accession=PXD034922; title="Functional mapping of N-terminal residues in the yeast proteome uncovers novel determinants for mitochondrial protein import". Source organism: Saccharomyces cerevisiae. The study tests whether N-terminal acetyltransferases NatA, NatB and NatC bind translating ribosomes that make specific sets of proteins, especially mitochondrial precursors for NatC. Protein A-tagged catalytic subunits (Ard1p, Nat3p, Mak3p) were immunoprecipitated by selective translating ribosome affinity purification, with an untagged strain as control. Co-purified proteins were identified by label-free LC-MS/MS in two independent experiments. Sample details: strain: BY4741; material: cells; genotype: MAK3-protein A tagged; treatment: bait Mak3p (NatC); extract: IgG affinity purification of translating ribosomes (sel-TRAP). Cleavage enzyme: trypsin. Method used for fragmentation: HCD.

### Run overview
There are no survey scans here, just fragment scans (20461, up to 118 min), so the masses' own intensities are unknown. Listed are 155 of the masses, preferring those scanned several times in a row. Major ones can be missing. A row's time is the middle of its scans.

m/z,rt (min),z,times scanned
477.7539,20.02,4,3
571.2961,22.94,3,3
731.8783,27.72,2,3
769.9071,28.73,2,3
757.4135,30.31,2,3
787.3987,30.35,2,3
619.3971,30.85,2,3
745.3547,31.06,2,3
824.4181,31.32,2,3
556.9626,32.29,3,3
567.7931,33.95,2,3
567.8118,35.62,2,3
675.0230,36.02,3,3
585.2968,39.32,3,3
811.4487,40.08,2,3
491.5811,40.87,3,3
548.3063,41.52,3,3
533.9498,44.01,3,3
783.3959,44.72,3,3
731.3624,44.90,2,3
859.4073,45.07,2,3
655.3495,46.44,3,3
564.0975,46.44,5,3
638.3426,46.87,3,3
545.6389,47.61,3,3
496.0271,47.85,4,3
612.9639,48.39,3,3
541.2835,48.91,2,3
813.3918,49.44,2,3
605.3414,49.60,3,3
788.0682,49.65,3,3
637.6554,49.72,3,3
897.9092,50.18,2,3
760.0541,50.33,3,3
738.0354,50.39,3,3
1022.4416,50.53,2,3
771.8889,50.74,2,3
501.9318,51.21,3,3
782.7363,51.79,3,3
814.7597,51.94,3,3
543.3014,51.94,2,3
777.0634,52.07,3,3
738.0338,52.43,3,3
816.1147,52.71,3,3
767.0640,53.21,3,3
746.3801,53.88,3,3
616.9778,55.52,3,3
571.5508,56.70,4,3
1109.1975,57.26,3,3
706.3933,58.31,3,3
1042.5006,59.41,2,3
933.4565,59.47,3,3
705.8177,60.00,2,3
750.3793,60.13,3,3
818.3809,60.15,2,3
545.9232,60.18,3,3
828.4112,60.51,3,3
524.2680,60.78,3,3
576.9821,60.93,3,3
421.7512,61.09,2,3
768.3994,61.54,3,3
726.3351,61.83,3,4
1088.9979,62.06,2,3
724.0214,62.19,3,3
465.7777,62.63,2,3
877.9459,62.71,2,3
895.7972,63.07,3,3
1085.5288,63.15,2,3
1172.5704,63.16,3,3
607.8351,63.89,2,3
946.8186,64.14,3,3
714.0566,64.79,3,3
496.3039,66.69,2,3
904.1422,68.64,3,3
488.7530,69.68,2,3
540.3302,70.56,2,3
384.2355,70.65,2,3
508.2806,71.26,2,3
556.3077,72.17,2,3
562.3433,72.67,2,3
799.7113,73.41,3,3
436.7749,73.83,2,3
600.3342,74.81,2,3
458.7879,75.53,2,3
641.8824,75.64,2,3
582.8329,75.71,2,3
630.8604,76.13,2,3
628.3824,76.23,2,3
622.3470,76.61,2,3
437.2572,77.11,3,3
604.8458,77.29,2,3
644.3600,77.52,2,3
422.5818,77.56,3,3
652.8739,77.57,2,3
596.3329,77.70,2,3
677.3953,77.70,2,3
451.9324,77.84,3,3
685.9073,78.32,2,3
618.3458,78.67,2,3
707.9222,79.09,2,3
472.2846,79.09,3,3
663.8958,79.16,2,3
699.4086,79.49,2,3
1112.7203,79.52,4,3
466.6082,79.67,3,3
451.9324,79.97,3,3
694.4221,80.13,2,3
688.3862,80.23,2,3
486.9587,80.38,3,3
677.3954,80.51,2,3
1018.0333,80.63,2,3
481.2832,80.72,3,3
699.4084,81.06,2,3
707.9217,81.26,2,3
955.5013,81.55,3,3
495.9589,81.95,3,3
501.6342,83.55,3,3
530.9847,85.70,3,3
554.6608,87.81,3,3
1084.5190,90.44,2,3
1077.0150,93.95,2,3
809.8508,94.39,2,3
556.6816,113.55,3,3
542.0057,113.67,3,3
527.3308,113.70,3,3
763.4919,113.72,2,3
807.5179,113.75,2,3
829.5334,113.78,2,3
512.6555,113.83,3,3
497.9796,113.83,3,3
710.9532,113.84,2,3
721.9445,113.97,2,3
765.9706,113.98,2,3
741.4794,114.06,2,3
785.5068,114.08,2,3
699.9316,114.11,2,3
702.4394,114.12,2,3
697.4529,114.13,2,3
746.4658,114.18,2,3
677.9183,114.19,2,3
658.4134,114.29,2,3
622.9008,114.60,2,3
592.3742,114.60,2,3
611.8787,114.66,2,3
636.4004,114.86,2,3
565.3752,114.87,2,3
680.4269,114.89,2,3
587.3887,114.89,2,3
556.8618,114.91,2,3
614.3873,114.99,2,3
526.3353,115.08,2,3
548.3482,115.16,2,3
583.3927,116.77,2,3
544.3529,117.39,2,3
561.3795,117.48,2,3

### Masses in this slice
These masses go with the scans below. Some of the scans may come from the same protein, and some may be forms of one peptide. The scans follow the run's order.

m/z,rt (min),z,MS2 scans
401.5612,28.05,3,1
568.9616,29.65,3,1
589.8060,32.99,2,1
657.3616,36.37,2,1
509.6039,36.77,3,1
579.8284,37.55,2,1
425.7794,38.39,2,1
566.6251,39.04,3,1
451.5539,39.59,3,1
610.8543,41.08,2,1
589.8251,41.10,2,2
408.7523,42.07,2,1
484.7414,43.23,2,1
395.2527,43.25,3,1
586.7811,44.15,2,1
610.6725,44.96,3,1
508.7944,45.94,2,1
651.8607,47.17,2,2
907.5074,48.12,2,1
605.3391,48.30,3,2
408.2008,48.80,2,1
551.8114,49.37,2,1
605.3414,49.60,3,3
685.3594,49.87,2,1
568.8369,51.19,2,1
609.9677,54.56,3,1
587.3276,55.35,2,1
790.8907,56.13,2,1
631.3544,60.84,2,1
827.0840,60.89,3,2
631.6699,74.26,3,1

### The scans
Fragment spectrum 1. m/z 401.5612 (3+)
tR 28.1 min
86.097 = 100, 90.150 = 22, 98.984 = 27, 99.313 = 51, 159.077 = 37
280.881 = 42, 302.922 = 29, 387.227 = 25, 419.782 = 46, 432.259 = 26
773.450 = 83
Best candidate: TGASLDLIKER
How sure: 0.60
Could also be: anything else 0.40
Source protein: Large ribosomal subunit protein eL24A (RPL24A, P04449) (or a close relative), if the peptide is right
Explained peaks:
| m/z | ion |
|---|---|
| 86.097 | imm(L/I) |
| 159.077 | b2 |
| 387.227 | y6^2 |
| 432.259 | y3 |
| 773.450 | y6 |

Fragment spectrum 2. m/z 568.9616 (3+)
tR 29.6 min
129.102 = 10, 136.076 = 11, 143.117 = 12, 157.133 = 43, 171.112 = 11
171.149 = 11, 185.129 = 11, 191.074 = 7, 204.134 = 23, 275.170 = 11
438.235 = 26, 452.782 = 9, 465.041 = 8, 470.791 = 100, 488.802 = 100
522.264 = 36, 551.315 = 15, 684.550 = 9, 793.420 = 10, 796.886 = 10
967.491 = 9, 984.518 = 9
Best candidate: IANEGVHTGQFIYAGK
How sure: 0.90
Could also be: nothing close
Source protein: Large ribosomal subunit protein uL2B (RPL2B, P0CX46)
Explained peaks:
| m/z | ion |
|---|---|
| 129.102 | y1-18 |
| 136.076 | imm(Y) |
| 157.133 | a2 |
| 185.129 | b2 |
| 204.134 | y2 |
| 275.170 | y3 |
| 438.235 | y4 |
| 551.315 | y5 |
| 967.491 | y9-17 |
| 984.518 | y9 |

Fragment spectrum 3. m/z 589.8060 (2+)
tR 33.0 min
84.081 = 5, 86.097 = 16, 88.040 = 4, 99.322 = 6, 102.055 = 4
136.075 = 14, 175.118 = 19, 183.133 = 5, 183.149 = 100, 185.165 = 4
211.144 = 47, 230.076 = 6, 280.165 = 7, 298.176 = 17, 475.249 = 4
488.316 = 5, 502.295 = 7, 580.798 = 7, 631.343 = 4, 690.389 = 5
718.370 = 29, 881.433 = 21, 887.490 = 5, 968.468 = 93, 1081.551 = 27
Best candidate: PLSYSEVVER
How sure: 0.99
Could also be: nothing close
Source protein: Protein PSP2 (PSP2, P50109)
Explained peaks:
| m/z | ion |
|---|---|
| 86.097 | imm(L/I) |
| 102.055 | imm(E) |
| 136.075 | imm(Y) |
| 175.118 | y1 |
| 183.149 | a2 |
| 211.144 | b2 |
| 280.165 | b3-18 |
| 298.176 | b3 |
| 502.295 | y4 |
| 580.798 | precursor-18^2 |
| 631.343 | y5 |
| 718.370 | y6 |
| 881.433 | y7 |
| 968.468 | y8 |
| 1081.551 | y9 |

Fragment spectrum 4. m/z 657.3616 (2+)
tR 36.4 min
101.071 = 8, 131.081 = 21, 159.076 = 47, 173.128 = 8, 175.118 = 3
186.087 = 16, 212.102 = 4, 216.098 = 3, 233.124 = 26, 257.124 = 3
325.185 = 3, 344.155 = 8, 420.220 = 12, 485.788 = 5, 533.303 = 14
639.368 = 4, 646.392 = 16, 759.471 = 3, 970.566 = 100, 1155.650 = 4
Best candidate: SAGQPNLLLSASR
How sure: 0.99
Could also be: nothing close
Source protein: Small ribosomal subunit protein RACK1 (ASC1, P38011)
Explained peaks:
| m/z | ion |
|---|---|
| 101.071 | imm(Q) |
| 131.081 | a2 |
| 159.076 | b2 |
| 175.118 | y1 |
| 186.087 | int. GQ |
| 212.102 | int. PN |
| 216.098 | b3 |
| 257.124 | int. AGQ |
| 325.185 | int. PNL |
| 344.155 | b4 |
| 420.220 | y4 |
| 485.788 | y9^2 |
| 533.303 | y5 |
| 646.392 | y6 |
| 759.471 | y7 |
| 970.566 | y9 |
| 1155.650 | y11 |

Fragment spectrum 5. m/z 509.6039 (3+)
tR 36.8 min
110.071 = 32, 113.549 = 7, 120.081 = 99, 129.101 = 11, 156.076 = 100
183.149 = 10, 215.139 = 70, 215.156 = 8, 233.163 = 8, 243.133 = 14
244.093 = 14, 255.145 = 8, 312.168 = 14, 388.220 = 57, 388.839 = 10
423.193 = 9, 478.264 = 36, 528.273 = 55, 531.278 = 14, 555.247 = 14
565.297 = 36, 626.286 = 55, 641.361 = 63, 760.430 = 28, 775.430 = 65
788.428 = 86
Best candidate: LREEIFIANEGVH
How sure: 0.99
Could also be: nothing close
Source protein: Large ribosomal subunit protein uL2B (RPL2B, P0CX46)
Explained peaks:
| m/z | ion |
|---|---|
| 110.071 | imm(H) |
| 120.081 | imm(F) |
| 156.076 | y1 |
| 215.139 | int. EI-28 |
| 243.133 | int. EI |
| 244.093 | int. NE |
| 255.145 | y2 |
| 312.168 | y3 |
| 423.193 | y4-18 |
| 478.264 | b8-17^2 |
| 528.273 | b4 |
| 555.247 | y5 |
| 626.286 | y6 |
| 641.361 | b5 |
| 760.430 | a6 |
| 788.428 | b6 |

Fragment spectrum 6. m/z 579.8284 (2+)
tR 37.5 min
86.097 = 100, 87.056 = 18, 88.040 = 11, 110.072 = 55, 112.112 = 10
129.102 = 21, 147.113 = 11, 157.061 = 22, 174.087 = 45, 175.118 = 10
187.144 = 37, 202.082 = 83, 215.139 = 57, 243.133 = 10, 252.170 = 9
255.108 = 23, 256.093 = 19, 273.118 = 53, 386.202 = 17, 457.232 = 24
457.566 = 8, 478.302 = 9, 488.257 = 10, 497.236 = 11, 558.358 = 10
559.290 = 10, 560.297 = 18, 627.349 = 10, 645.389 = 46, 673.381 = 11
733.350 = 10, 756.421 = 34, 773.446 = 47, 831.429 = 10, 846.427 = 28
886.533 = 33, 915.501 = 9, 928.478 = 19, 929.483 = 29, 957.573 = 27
Best candidate: NSALQSLNALK
How sure: 0.99
Could also be: nothing close
Source protein: Ribosome biogenesis protein MAK21 (MAK21, Q12176)
Explained peaks:
| m/z | ion |
|---|---|
| 86.097 | imm(L/I) |
| 87.056 | a1 |
| 129.102 | y1-18 |
| 147.113 | y1 |
| 174.087 | a2 |
| 202.082 | b2 |
| 255.108 | b3-18 |
| 256.093 | b3-17 |
| 273.118 | b3 |
| 386.202 | b4 |
| 497.236 | b5-17 |
| 558.358 | y5 |
| 645.389 | y6 |
| 756.421 | y7-17 |
| 773.446 | y7 |
| 886.533 | y8 |
| 957.573 | y9 |

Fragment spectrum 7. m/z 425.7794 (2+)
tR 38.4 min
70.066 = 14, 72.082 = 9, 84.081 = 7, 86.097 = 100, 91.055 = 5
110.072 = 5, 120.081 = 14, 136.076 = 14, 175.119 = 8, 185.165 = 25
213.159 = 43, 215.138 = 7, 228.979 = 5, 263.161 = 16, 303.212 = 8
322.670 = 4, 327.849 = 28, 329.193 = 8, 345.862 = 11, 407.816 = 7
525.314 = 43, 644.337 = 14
Best candidate: VLLPVPGR
How sure: 0.95
Could also be: nothing close
Source protein: mRNA cleavage and polyadenylation factor CLP1 (CLP1, Q08685)
Explained peaks:
| m/z | ion |
|---|---|
| 70.066 | imm(P) |
| 72.082 | imm(V) |
| 86.097 | imm(L/I) |
| 175.119 | y1 |
| 185.165 | a2 |
| 213.159 | b2 |
| 263.161 | y5^2 |
| 329.193 | y3 |
| 525.314 | y5 |

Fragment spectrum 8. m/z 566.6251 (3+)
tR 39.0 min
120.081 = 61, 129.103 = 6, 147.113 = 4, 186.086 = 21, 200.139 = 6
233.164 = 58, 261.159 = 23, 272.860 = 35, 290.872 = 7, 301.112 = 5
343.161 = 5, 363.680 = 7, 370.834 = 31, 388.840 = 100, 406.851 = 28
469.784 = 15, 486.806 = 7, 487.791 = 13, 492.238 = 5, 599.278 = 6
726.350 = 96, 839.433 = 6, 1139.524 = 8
Best candidate: FIANIDNAIPHESTR
How sure: 0.90
Could also be: nothing close
Source protein: Nuclear cap-binding protein complex subunit 1 (STO1, P34160)
Explained peaks:
| m/z | ion |
|---|---|
| 120.081 | imm(F) |
| 186.086 | int. AN |
| 233.164 | a2 |
| 261.159 | b2 |
| 301.112 | int. DNA |
| 343.161 | int. NID |
| 363.680 | y6^2 |
| 492.238 | y4 |
| 726.350 | y6 |
| 839.433 | y7 |

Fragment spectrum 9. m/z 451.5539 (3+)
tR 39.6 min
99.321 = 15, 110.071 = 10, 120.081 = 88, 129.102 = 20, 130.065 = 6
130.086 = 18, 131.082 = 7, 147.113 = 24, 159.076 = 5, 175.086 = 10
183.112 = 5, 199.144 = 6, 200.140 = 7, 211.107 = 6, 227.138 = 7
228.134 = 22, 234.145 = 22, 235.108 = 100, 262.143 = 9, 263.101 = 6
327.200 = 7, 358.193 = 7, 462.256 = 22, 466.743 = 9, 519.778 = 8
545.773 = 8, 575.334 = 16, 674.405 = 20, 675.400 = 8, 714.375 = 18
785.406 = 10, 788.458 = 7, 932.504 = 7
Best candidate: DFSAFAHETISK
How sure: 0.99
Could also be: nothing close
Source protein: Nucleolar pre-ribosomal-associated protein 1 (URB1, P34241)
Explained peaks:
| m/z | ion |
|---|---|
| 110.071 | imm(H) |
| 120.081 | imm(F) |
| 129.102 | y1-18 |
| 130.086 | y1-17 |
| 131.082 | int. SA-28 |
| 147.113 | y1 |
| 159.076 | int. SA |
| 234.145 | y2 |
| 235.108 | a2 |
| 263.101 | b2 |
| 466.743 | y8^2 |
| 545.773 | y10^2 |
| 714.375 | y6 |
| 785.406 | y7 |

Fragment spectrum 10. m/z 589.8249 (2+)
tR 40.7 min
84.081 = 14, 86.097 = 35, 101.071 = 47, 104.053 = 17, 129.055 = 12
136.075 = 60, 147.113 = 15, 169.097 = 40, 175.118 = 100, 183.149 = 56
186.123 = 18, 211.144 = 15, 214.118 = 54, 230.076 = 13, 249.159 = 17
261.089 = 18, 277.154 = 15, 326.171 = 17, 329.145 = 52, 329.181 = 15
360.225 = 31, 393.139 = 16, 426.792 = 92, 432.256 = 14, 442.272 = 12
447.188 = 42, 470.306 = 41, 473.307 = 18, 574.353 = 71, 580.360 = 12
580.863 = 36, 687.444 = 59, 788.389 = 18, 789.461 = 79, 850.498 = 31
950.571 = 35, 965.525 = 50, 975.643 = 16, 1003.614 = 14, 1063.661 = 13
Best candidate: VNDYLTINVK
How sure: 0.99
Could also be: nothing close
Source protein: Tricalbin-2 (TCB2, P48231)
Explained peaks:
| m/z | ion |
|---|---|
| 84.081 | imm(K-17) |
| 86.097 | imm(L/I) |
| 136.075 | imm(Y) |
| 147.113 | y1 |
| 186.123 | a2 |
| 214.118 | b2 |
| 329.145 | b3 |
| 329.181 | int. TIN |
| 360.225 | y3 |
| 393.139 | int. NDY |
| 473.307 | y4 |
| 574.353 | y5 |
| 687.444 | y6 |
| 850.498 | y7 |
| 965.525 | y8 |

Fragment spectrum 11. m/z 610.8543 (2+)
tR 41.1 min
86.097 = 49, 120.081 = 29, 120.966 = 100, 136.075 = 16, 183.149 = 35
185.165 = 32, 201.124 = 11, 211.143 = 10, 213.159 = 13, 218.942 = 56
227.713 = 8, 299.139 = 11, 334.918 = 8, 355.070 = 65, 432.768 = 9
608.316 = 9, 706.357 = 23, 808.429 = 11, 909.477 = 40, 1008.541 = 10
Best candidate: VLVTSIYGVNR
How sure: 0.90
Could also be: nothing close
Source protein: Uncharacterized protein YJR011C (YJR011C, P47086)
Explained peaks:
| m/z | ion |
|---|---|
| 86.097 | imm(L/I) |
| 136.075 | imm(Y) |
| 185.165 | a2 |
| 213.159 | b2 |
| 608.316 | y5 |
| 808.429 | y7 |
| 909.477 | y8 |
| 1008.541 | y9 |

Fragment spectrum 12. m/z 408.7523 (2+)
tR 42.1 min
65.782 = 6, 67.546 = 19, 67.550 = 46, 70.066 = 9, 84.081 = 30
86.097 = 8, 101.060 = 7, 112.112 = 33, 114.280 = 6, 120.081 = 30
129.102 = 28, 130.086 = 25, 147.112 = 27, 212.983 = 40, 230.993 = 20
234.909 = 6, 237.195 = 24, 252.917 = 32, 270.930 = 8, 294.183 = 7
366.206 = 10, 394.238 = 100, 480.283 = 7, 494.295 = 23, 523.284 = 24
Best candidate: not identified

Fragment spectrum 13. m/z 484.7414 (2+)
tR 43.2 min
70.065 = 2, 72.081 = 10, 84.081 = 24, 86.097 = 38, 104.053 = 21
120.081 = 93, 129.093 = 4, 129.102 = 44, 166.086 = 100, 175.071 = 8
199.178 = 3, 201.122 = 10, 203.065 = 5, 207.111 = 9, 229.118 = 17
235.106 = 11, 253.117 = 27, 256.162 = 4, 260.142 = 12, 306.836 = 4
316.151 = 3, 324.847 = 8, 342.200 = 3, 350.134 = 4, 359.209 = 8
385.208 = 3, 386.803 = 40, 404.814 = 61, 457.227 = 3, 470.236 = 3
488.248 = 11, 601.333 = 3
Best candidate: MKVEIDSF
How sure: 0.99
Could also be: nothing close
Source protein: Large ribosomal subunit protein eL24A (RPL24A, P04449)
Explained peaks:
| m/z | ion |
|---|---|
| 72.081 | imm(V) |
| 84.081 | imm(K-17) |
| 86.097 | imm(L/I) |
| 104.053 | imm(M) |
| 120.081 | imm(F) |
| 166.086 | y1 |
| 175.071 | int. DS-28 |
| 201.122 | int. VE-28 |
| 203.065 | int. DS |
| 229.118 | int. VE |
| 235.106 | y2-18 |
| 253.117 | y2 |
| 260.142 | b2 |
| 316.151 | int. IDS |
| 342.200 | int. VEI |
| 350.134 | y3-18 |
| 359.209 | b3 |
| 457.227 | int. VEID |
| 470.236 | b4-18 |
| 488.248 | b4 |
| 601.333 | b5 |

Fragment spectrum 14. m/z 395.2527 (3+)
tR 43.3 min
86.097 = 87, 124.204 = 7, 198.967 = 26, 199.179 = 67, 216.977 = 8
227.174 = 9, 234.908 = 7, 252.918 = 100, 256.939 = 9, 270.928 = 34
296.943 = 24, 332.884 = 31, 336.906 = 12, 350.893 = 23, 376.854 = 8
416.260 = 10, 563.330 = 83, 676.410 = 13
Best candidate: none found

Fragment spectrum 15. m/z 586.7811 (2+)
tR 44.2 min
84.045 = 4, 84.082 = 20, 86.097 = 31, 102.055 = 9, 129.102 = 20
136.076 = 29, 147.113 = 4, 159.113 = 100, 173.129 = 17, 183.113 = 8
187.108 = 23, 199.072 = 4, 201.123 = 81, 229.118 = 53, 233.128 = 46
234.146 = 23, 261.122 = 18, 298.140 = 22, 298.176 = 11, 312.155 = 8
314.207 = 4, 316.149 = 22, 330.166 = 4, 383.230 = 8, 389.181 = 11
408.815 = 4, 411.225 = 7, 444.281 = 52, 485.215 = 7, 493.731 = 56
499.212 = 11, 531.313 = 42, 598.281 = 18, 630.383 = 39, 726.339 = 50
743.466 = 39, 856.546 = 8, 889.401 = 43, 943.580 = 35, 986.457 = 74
Best candidate: no peptide assigned
Seems to contain ions of: VESLLVSPISK, charge 2, m/z 586.35; its peaks: y1 147.113, b2 229.118, y2 234.146, b3 316.149, y4 444.281, y5 531.313, y6 630.383, y7 743.466, y8 856.546, y9 943.580

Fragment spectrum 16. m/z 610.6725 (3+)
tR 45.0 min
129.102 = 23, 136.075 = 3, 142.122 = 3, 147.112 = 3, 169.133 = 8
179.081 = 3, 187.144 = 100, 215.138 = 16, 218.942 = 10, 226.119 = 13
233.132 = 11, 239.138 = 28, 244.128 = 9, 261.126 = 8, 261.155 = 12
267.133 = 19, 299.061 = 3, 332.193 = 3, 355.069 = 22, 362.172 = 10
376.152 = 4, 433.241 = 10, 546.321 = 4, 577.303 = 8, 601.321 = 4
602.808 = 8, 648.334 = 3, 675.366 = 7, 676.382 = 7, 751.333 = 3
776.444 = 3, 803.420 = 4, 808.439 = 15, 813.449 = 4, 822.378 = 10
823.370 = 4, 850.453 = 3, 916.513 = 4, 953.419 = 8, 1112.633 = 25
Best candidate: TIM[+15.9949]IDKPVLQELTANK
How sure: 0.99
Could also be: nothing close
Source protein: N-alpha-acetyltransferase 38, NatC auxiliary subunit (MAK31, P23059)
Explained peaks:
| m/z | ion |
|---|---|
| 129.102 | y1-18 |
| 147.112 | y1 |
| 187.144 | a2 |
| 215.138 | b2 |
| 233.132 | int. IM[+15.9949]-28 |
| 244.128 | y2-17 |
| 261.126 | int. IM[+15.9949] |
| 261.155 | y2 |
| 332.193 | y3 |
| 362.172 | b3 |
| 376.152 | int. M[+15.9949]ID |
| 433.241 | y4 |
| 546.321 | y5 |
| 675.366 | y6 |
| 776.444 | y14-64^2 |
| 803.420 | y7 |
| 808.439 | y14^2 |
| 916.513 | y8 |
| 1112.633 | y10 |

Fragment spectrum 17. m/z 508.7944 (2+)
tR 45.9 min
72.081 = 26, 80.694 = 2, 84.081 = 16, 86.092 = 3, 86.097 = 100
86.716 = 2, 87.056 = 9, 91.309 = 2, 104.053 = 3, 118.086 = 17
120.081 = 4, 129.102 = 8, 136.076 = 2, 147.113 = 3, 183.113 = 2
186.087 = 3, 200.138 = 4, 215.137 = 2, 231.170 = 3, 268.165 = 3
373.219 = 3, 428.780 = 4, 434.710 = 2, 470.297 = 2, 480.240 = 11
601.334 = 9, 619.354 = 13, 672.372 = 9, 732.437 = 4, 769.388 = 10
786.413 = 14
Best candidate: KVELMANIV
How sure: 0.99
Could also be: nothing close
Source protein: N-alpha-acetyltransferase 38, NatC auxiliary subunit (MAK31, P23059)
Explained peaks:
| m/z | ion |
|---|---|
| 72.081 | imm(V) |
| 84.081 | imm(K-17) |
| 86.097 | imm(L/I) |
| 87.056 | imm(N) |
| 104.053 | imm(M) |
| 118.086 | y1 |
| 186.087 | int. AN |
| 231.170 | y2 |
| 470.297 | b4 |
| 601.334 | b5 |
| 672.372 | b6 |
| 769.388 | b7-17 |
| 786.413 | b7 |

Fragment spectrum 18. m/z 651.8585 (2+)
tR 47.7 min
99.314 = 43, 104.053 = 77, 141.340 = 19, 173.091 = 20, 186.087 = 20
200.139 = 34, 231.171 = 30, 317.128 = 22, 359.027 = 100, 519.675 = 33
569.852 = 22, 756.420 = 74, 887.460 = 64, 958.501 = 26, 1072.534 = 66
Relative to scan 17, the neutral mass is about 286.13 Da heavier. Recurring here: that scan's y2. Moved by the same mass: scan 17's b4 to 756.420 (b7 here), b5 to 887.460 (b8 here), b6 to 958.501 (b9 here), b7 to 1072.534 (b10 here).
Best candidate: TANKVELMANIV
How sure: 0.90
Could also be: nothing close
Source protein: N-alpha-acetyltransferase 38, NatC auxiliary subunit (MAK31, P23059)
Explained peaks:
| m/z | ion |
|---|---|
| 104.053 | imm(M) |
| 173.091 | b2 |
| 186.087 | int. AN |
| 231.171 | y2 |
| 317.128 | int. MAN |
| 756.420 | b7 |
| 887.460 | b8 |
| 958.501 | b9 |
| 1072.534 | b10 |

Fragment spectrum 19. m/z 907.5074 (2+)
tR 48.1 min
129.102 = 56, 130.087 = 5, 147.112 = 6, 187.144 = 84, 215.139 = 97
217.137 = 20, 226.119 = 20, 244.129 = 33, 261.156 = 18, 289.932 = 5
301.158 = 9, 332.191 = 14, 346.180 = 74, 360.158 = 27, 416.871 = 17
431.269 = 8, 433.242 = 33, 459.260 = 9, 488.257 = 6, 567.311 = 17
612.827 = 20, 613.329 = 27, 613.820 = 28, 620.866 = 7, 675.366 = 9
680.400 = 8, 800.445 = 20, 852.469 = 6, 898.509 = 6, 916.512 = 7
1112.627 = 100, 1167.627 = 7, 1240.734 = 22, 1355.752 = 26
Against scan 16, the neutral mass is about 16.00 Da lighter. The peaks in common include that scan's b2, y1, y2, y3, y4, y6, y8 and y10. Moved by the same mass, divided by the ion's charge: scan 16's b3 to 346.180, y14^2 to 800.445.
Best candidate: TIMIDKPVLQELTANK
How sure: 0.99
Could also be: nothing close
Source protein: N-alpha-acetyltransferase 38, NatC auxiliary subunit (MAK31, P23059)
Explained peaks:
| m/z | ion |
|---|---|
| 129.102 | y1-18 |
| 130.087 | y1-17 |
| 147.112 | y1 |
| 187.144 | a2 |
| 215.139 | b2 |
| 244.129 | y2-17 |
| 261.156 | y2 |
| 332.191 | y3 |
| 346.180 | b3 |
| 360.158 | int. MID |
| 431.269 | a4 |
| 433.242 | y4 |
| 459.260 | b4 |
| 488.257 | int. MIDK |
| 567.311 | int. PVLQE |
| 620.866 | y11^2 |
| 675.366 | y6 |
| 680.400 | int. PVLQEL |
| 800.445 | y14^2 |
| 898.509 | b8 |
| 916.512 | y8 |
| 1112.627 | y10 |
| 1240.734 | y11 |
| 1355.752 | y12 |

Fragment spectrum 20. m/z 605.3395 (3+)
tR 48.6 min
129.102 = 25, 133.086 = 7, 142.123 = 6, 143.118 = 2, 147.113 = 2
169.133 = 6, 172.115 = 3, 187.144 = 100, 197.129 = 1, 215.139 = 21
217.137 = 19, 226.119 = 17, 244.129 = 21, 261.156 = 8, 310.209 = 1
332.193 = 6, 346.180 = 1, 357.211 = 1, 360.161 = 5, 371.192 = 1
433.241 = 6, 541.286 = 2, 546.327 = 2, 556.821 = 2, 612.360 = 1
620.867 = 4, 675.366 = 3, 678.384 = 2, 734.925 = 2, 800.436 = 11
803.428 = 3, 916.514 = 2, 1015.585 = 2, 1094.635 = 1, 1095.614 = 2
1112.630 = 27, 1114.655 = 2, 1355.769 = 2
The same neutral mass as scan 19, in a different charge state and at about the same time. The peaks in common include that scan's y3, y4, y6, y8, y10, y11^2, y12 and y14^2.
Best candidate: TIMIDKPVLQELTANK
How sure: 0.99
Could also be: nothing close
Source protein: N-alpha-acetyltransferase 38, NatC auxiliary subunit (MAK31, P23059)
Explained peaks:
| m/z | ion |
|---|---|
| 129.102 | y1-18 |
| 147.113 | y1 |
| 187.144 | a2 |
| 197.129 | b2-18 |
| 215.139 | b2 |
| 244.129 | y2-17 |
| 261.156 | y2 |
| 332.193 | y3 |
| 346.180 | b3 |
| 357.211 | int. IDK |
| 360.161 | int. MID |
| 371.192 | int. LQE |
| 433.241 | y4 |
| 546.327 | y5 |
| 556.821 | y10^2 |
| 612.360 | y11-17^2 |
| 620.867 | y11^2 |
| 675.366 | y6 |
| 678.384 | y12^2 |
| 734.925 | y13^2 |
| 800.436 | y14^2 |
| 803.428 | y7 |
| 916.514 | y8 |
| 1015.585 | y9 |
| 1094.635 | y10-18 |
| 1095.614 | y10-17 |
| 1112.630 | y10 |
| 1355.769 | y12 |

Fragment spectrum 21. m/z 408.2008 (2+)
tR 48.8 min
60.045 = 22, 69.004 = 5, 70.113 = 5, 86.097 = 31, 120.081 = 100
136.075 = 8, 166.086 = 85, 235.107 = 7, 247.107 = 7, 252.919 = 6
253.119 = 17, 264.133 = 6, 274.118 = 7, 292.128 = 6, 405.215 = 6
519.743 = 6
Best candidate: QYLSASF
How sure: 0.95
Could also be: nothing close
Source protein: Large ribosomal subunit protein eL6A (RPL6A, Q02326) (or a close relative)
Explained peaks:
| m/z | ion |
|---|---|
| 60.045 | imm(S) |
| 86.097 | imm(L/I) |
| 120.081 | imm(F) |
| 136.075 | imm(Y) |
| 166.086 | y1 |
| 235.107 | y2-18 |
| 253.119 | y2 |
| 264.133 | a2 |
| 274.118 | b2-18 |
| 292.128 | b2 |
| 405.215 | b3 |

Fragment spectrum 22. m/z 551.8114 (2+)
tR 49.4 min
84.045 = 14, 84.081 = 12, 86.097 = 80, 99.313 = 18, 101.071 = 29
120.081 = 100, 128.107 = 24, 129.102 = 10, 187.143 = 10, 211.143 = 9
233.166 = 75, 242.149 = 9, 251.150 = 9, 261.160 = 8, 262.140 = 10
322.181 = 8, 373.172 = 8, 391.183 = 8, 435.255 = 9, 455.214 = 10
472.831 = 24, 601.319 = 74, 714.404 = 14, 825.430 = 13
Best candidate: FLQLPIEDK
How sure: 0.99
Could also be: nothing close
Source protein: SWI/SNF complex subunit SWI3 (SWI3, P32591)
Explained peaks:
| m/z | ion |
|---|---|
| 84.045 | imm(E-18) |
| 84.081 | imm(K-17) |
| 86.097 | imm(L/I) |
| 101.071 | imm(Q) |
| 120.081 | imm(F) |
| 129.102 | y1-18 |
| 211.143 | int. LP |
| 233.166 | a2 |
| 242.149 | int. LQ |
| 261.160 | b2 |
| 262.140 | y2 |
| 373.172 | y3-18 |
| 391.183 | y3 |
| 455.214 | int. PIED |
| 601.319 | y5 |
| 714.404 | y6 |
| 825.430 | y7-17 |

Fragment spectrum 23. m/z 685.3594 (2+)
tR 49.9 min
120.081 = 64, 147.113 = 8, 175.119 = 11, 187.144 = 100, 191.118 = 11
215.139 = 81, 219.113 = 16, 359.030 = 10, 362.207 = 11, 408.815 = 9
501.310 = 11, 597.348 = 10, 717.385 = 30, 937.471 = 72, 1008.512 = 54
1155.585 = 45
Best candidate: TLFAGYTDNVIR
How sure: 0.99
Could also be: nothing close
Source protein: Small ribosomal subunit protein RACK1 (ASC1, P38011)
Explained peaks:
| m/z | ion |
|---|---|
| 120.081 | imm(F) |
| 175.119 | y1 |
| 187.144 | a2 |
| 191.118 | int. FA-28 |
| 215.139 | b2 |
| 219.113 | int. FA |
| 362.207 | b3 |
| 501.310 | y4 |
| 717.385 | y6 |
| 937.471 | y8 |
| 1008.512 | y9 |
| 1155.585 | y10 |

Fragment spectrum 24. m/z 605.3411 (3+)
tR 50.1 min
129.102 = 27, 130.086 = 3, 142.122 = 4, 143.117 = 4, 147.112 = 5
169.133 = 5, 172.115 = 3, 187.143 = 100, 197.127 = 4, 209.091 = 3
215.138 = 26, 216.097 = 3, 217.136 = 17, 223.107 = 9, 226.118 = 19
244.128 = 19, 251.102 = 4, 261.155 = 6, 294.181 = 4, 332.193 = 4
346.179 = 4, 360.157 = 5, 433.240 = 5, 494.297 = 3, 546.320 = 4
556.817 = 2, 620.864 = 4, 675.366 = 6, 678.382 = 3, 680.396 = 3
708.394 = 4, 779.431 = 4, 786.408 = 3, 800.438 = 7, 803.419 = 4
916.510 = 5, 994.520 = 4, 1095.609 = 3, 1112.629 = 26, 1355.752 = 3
The same neutral mass as scan 19, at another charge, but 2 min later. Recurring here: scan 19's y3, y4, y6, y8, y10, y11^2, y12 and y14^2.
Best candidate: TIMIDKPVLQELTANK
How sure: 0.99
Could also be: nothing close
Source protein: N-alpha-acetyltransferase 38, NatC auxiliary subunit (MAK31, P23059)
Explained peaks:
| m/z | ion |
|---|---|
| 129.102 | y1-18 |
| 130.086 | y1-17 |
| 147.112 | y1 |
| 187.143 | a2 |
| 197.127 | b2-18 |
| 215.138 | b2 |
| 244.128 | y2-17 |
| 261.155 | y2 |
| 332.193 | y3 |
| 346.179 | b3 |
| 360.157 | int. MID |
| 433.240 | y4 |
| 546.320 | y5 |
| 556.817 | y10^2 |
| 620.864 | y11^2 |
| 675.366 | y6 |
| 678.382 | y12^2 |
| 680.396 | int. PVLQEL |
| 800.438 | y14^2 |
| 803.419 | y7 |
| 916.510 | y8 |
| 1095.609 | y10-17 |
| 1112.629 | y10 |
| 1355.752 | y12 |

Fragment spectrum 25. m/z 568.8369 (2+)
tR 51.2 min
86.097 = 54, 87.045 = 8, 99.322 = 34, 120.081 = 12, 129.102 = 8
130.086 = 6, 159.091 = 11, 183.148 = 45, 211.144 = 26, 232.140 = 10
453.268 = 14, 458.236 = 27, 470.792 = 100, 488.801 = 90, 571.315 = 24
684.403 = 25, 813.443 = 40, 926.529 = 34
Best candidate: LPIELIPEGR
How sure: 0.99
Could also be: nothing close
Source protein: Trafficking protein particle complex II-specific subunit 130 (TRS130, Q03660)
Explained peaks:
| m/z | ion |
|---|---|
| 86.097 | imm(L/I) |
| 183.148 | a2 |
| 211.144 | b2 |
| 232.140 | y2 |
| 453.268 | b4 |
| 458.236 | y4 |
| 571.315 | y5 |
| 684.403 | y6 |
| 813.443 | y7 |
| 926.529 | y8 |

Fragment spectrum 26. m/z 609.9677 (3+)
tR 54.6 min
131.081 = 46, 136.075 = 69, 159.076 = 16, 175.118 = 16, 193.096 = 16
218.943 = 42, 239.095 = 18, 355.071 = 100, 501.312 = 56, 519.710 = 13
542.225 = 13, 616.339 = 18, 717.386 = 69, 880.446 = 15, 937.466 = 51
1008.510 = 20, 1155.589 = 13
Compared with scan 23, the neutral mass is about 458.18 Da heavier. Recurring here: that scan's y1, y4, y6, y8 and y9.
Best candidate: SADGQTLFAGYTDNVIR
How sure: 0.99
Could also be: nothing close
Source protein: Small ribosomal subunit protein RACK1 (ASC1, P38011)
Explained peaks:
| m/z | ion |
|---|---|
| 131.081 | a2 |
| 136.075 | imm(Y) |
| 159.076 | b2 |
| 175.118 | y1 |
| 501.312 | y4 |
| 616.339 | y5 |
| 717.386 | y6 |
| 880.446 | y7 |
| 937.466 | y8 |
| 1008.510 | y9 |

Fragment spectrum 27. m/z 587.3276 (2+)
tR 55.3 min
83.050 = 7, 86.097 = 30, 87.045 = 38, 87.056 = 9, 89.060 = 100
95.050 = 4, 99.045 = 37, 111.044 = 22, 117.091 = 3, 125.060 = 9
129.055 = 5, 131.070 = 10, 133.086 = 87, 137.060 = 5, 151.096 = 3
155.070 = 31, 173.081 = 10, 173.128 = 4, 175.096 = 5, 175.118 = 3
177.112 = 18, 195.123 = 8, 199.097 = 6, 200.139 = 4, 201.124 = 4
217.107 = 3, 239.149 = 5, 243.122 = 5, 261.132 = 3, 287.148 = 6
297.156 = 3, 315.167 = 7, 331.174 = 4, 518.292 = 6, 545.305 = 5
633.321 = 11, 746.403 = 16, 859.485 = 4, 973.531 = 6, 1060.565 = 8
Best candidate: ISNLLDELTR
How sure: 0.99
Could also be: nothing close
Source protein: Nucleolar pre-ribosomal-associated protein 1 (URB1, P34241)
Explained peaks:
| m/z | ion |
|---|---|
| 86.097 | imm(L/I) |
| 87.056 | imm(N) |
| 173.128 | a2 |
| 175.118 | y1 |
| 201.124 | b2 |
| 297.156 | b3-18 |
| 315.167 | b3 |
| 518.292 | y4 |
| 633.321 | y5 |
| 746.403 | y6 |
| 859.485 | y7 |
| 973.531 | y8 |
| 1060.565 | y9 |

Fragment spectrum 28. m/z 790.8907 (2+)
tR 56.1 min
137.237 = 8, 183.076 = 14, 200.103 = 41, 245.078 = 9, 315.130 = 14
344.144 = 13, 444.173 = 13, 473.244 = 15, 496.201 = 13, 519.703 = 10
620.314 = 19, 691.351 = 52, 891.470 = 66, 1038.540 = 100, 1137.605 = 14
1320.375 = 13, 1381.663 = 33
Best candidate: AQDEVFSLAFSPNR
How sure: 0.99
Could also be: nothing close
Source protein: Small ribosomal subunit protein RACK1 (ASC1, P38011)
Explained peaks:
| m/z | ion |
|---|---|
| 183.076 | b2-17 |
| 200.103 | b2 |
| 245.078 | int. DE |
| 315.130 | b3 |
| 344.144 | int. DEV |
| 444.173 | b4 |
| 473.244 | y4 |
| 620.314 | y5 |
| 691.351 | y6 |
| 891.470 | y8 |
| 1038.540 | y9 |
| 1137.605 | y10 |
| 1381.663 | y12 |

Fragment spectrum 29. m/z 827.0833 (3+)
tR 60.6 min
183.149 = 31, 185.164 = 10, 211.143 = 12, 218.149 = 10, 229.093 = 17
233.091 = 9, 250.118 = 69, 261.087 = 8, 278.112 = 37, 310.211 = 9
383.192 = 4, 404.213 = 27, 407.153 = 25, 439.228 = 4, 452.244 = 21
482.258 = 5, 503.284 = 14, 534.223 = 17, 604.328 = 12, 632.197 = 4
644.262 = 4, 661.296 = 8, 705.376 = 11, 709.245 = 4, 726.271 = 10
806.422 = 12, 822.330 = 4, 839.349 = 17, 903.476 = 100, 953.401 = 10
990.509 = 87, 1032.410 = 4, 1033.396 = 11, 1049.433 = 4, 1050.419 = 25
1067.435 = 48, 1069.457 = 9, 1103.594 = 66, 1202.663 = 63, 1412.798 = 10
Best candidate: no confident match

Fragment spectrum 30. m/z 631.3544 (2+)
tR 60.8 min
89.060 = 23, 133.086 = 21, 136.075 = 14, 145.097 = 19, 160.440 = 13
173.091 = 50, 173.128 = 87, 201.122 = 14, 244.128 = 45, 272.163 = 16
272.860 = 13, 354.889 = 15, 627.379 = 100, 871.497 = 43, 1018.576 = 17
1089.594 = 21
Best candidate: TAAFMIPIIER
How sure: 0.90
Could also be: nothing close
Source protein: ATP-dependent RNA helicase DRS1 (DRS1, P32892)
Explained peaks:
| m/z | ion |
|---|---|
| 145.097 | a2 |
| 173.091 | b2 |
| 244.128 | b3 |
| 627.379 | y5 |
| 871.497 | y7 |
| 1018.576 | y8 |
| 1089.594 | y9 |

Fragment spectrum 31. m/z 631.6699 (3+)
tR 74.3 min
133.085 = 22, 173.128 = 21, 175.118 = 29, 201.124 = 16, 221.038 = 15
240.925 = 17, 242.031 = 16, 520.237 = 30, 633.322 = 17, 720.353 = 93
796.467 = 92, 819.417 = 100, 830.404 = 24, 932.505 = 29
Best candidate: LSDFIGNTLIVSLTEDR
How sure: 0.90
Could also be: nothing close
Source protein: N-alpha-acetyltransferase 38, NatC auxiliary subunit (MAK31, P23059)
Explained peaks:
| m/z | ion |
|---|---|
| 173.128 | a2 |
| 175.118 | y1 |
| 201.124 | b2 |
| 520.237 | y4 |
| 633.322 | b6 |
| 720.353 | y6 |
| 819.417 | y7 |
| 830.404 | b8-18 |
| 932.505 | y8 |

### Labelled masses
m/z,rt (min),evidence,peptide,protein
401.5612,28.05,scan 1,TGASLDLIKER (uncertain),"RPL24A (or a close relative), if the peptide is right"
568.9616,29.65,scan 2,IANEGVHTGQFIYAGK,RPL2B
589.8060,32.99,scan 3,PLSYSEVVER,PSP2
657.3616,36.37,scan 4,SAGQPNLLLSASR,ASC1
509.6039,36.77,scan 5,LREEIFIANEGVH,RPL2B
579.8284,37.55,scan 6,NSALQSLNALK,MAK21
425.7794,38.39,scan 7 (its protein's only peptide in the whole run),VLLPVPGR,CLP1 (rests on one peptide)
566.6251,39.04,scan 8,FIANIDNAIPHESTR,STO1
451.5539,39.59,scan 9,DFSAFAHETISK,URB1
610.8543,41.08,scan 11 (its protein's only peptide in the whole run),VLVTSIYGVNR,YJR011C (rests on one peptide)
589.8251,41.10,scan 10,VNDYLTINVK,TCB2
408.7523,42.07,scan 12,not assigned,-
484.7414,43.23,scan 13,MKVEIDSF,RPL24A
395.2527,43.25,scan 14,not assigned,-
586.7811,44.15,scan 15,not assigned,-
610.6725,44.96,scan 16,TIM[+15.9949]IDKPVLQELTANK,MAK31
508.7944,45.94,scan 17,KVELMANIV,MAK31
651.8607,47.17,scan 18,TANKVELMANIV,MAK31
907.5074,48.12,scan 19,TIMIDKPVLQELTANK,MAK31
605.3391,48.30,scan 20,TIMIDKPVLQELTANK,MAK31
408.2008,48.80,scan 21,QYLSASF,RPL6A (or a close relative)
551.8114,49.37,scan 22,FLQLPIEDK,SWI3
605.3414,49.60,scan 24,TIMIDKPVLQELTANK,MAK31
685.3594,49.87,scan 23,TLFAGYTDNVIR,ASC1
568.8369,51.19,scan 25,LPIELIPEGR,TRS130
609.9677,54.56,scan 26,SADGQTLFAGYTDNVIR,ASC1
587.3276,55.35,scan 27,ISNLLDELTR,URB1
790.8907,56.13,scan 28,AQDEVFSLAFSPNR,ASC1
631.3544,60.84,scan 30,TAAFMIPIIER,DRS1
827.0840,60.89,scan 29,not assigned,-
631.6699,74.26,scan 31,LSDFIGNTLIVSLTEDR,MAK31

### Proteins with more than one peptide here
- Scans 2 and 5: 2 peptides of Large ribosomal subunit protein uL2B (RPL2B, P0CX46). These scans cover residues 71-92 of its 254 residues.
- Scans 4, 23, 26 and 28: 4 peptides of Small ribosomal subunit protein RACK1 (ASC1, P38011). These scans cover residues 26-38, 236-249 and 295-311 of its 319 residues.
- Scans 9 and 27: 2 peptides of Nucleolar pre-ribosomal-associated protein 1 (URB1, P34241). These scans cover residues 604-613 and 1072-1083 of its 1764 residues.
- Scans 16, 17, 18, 19, 20, 24 and 31: 4 peptides of N-alpha-acetyltransferase 38, NatC auxiliary subunit (MAK31, P23059). These scans cover residues 6-22 and 65-88 of its 88 residues.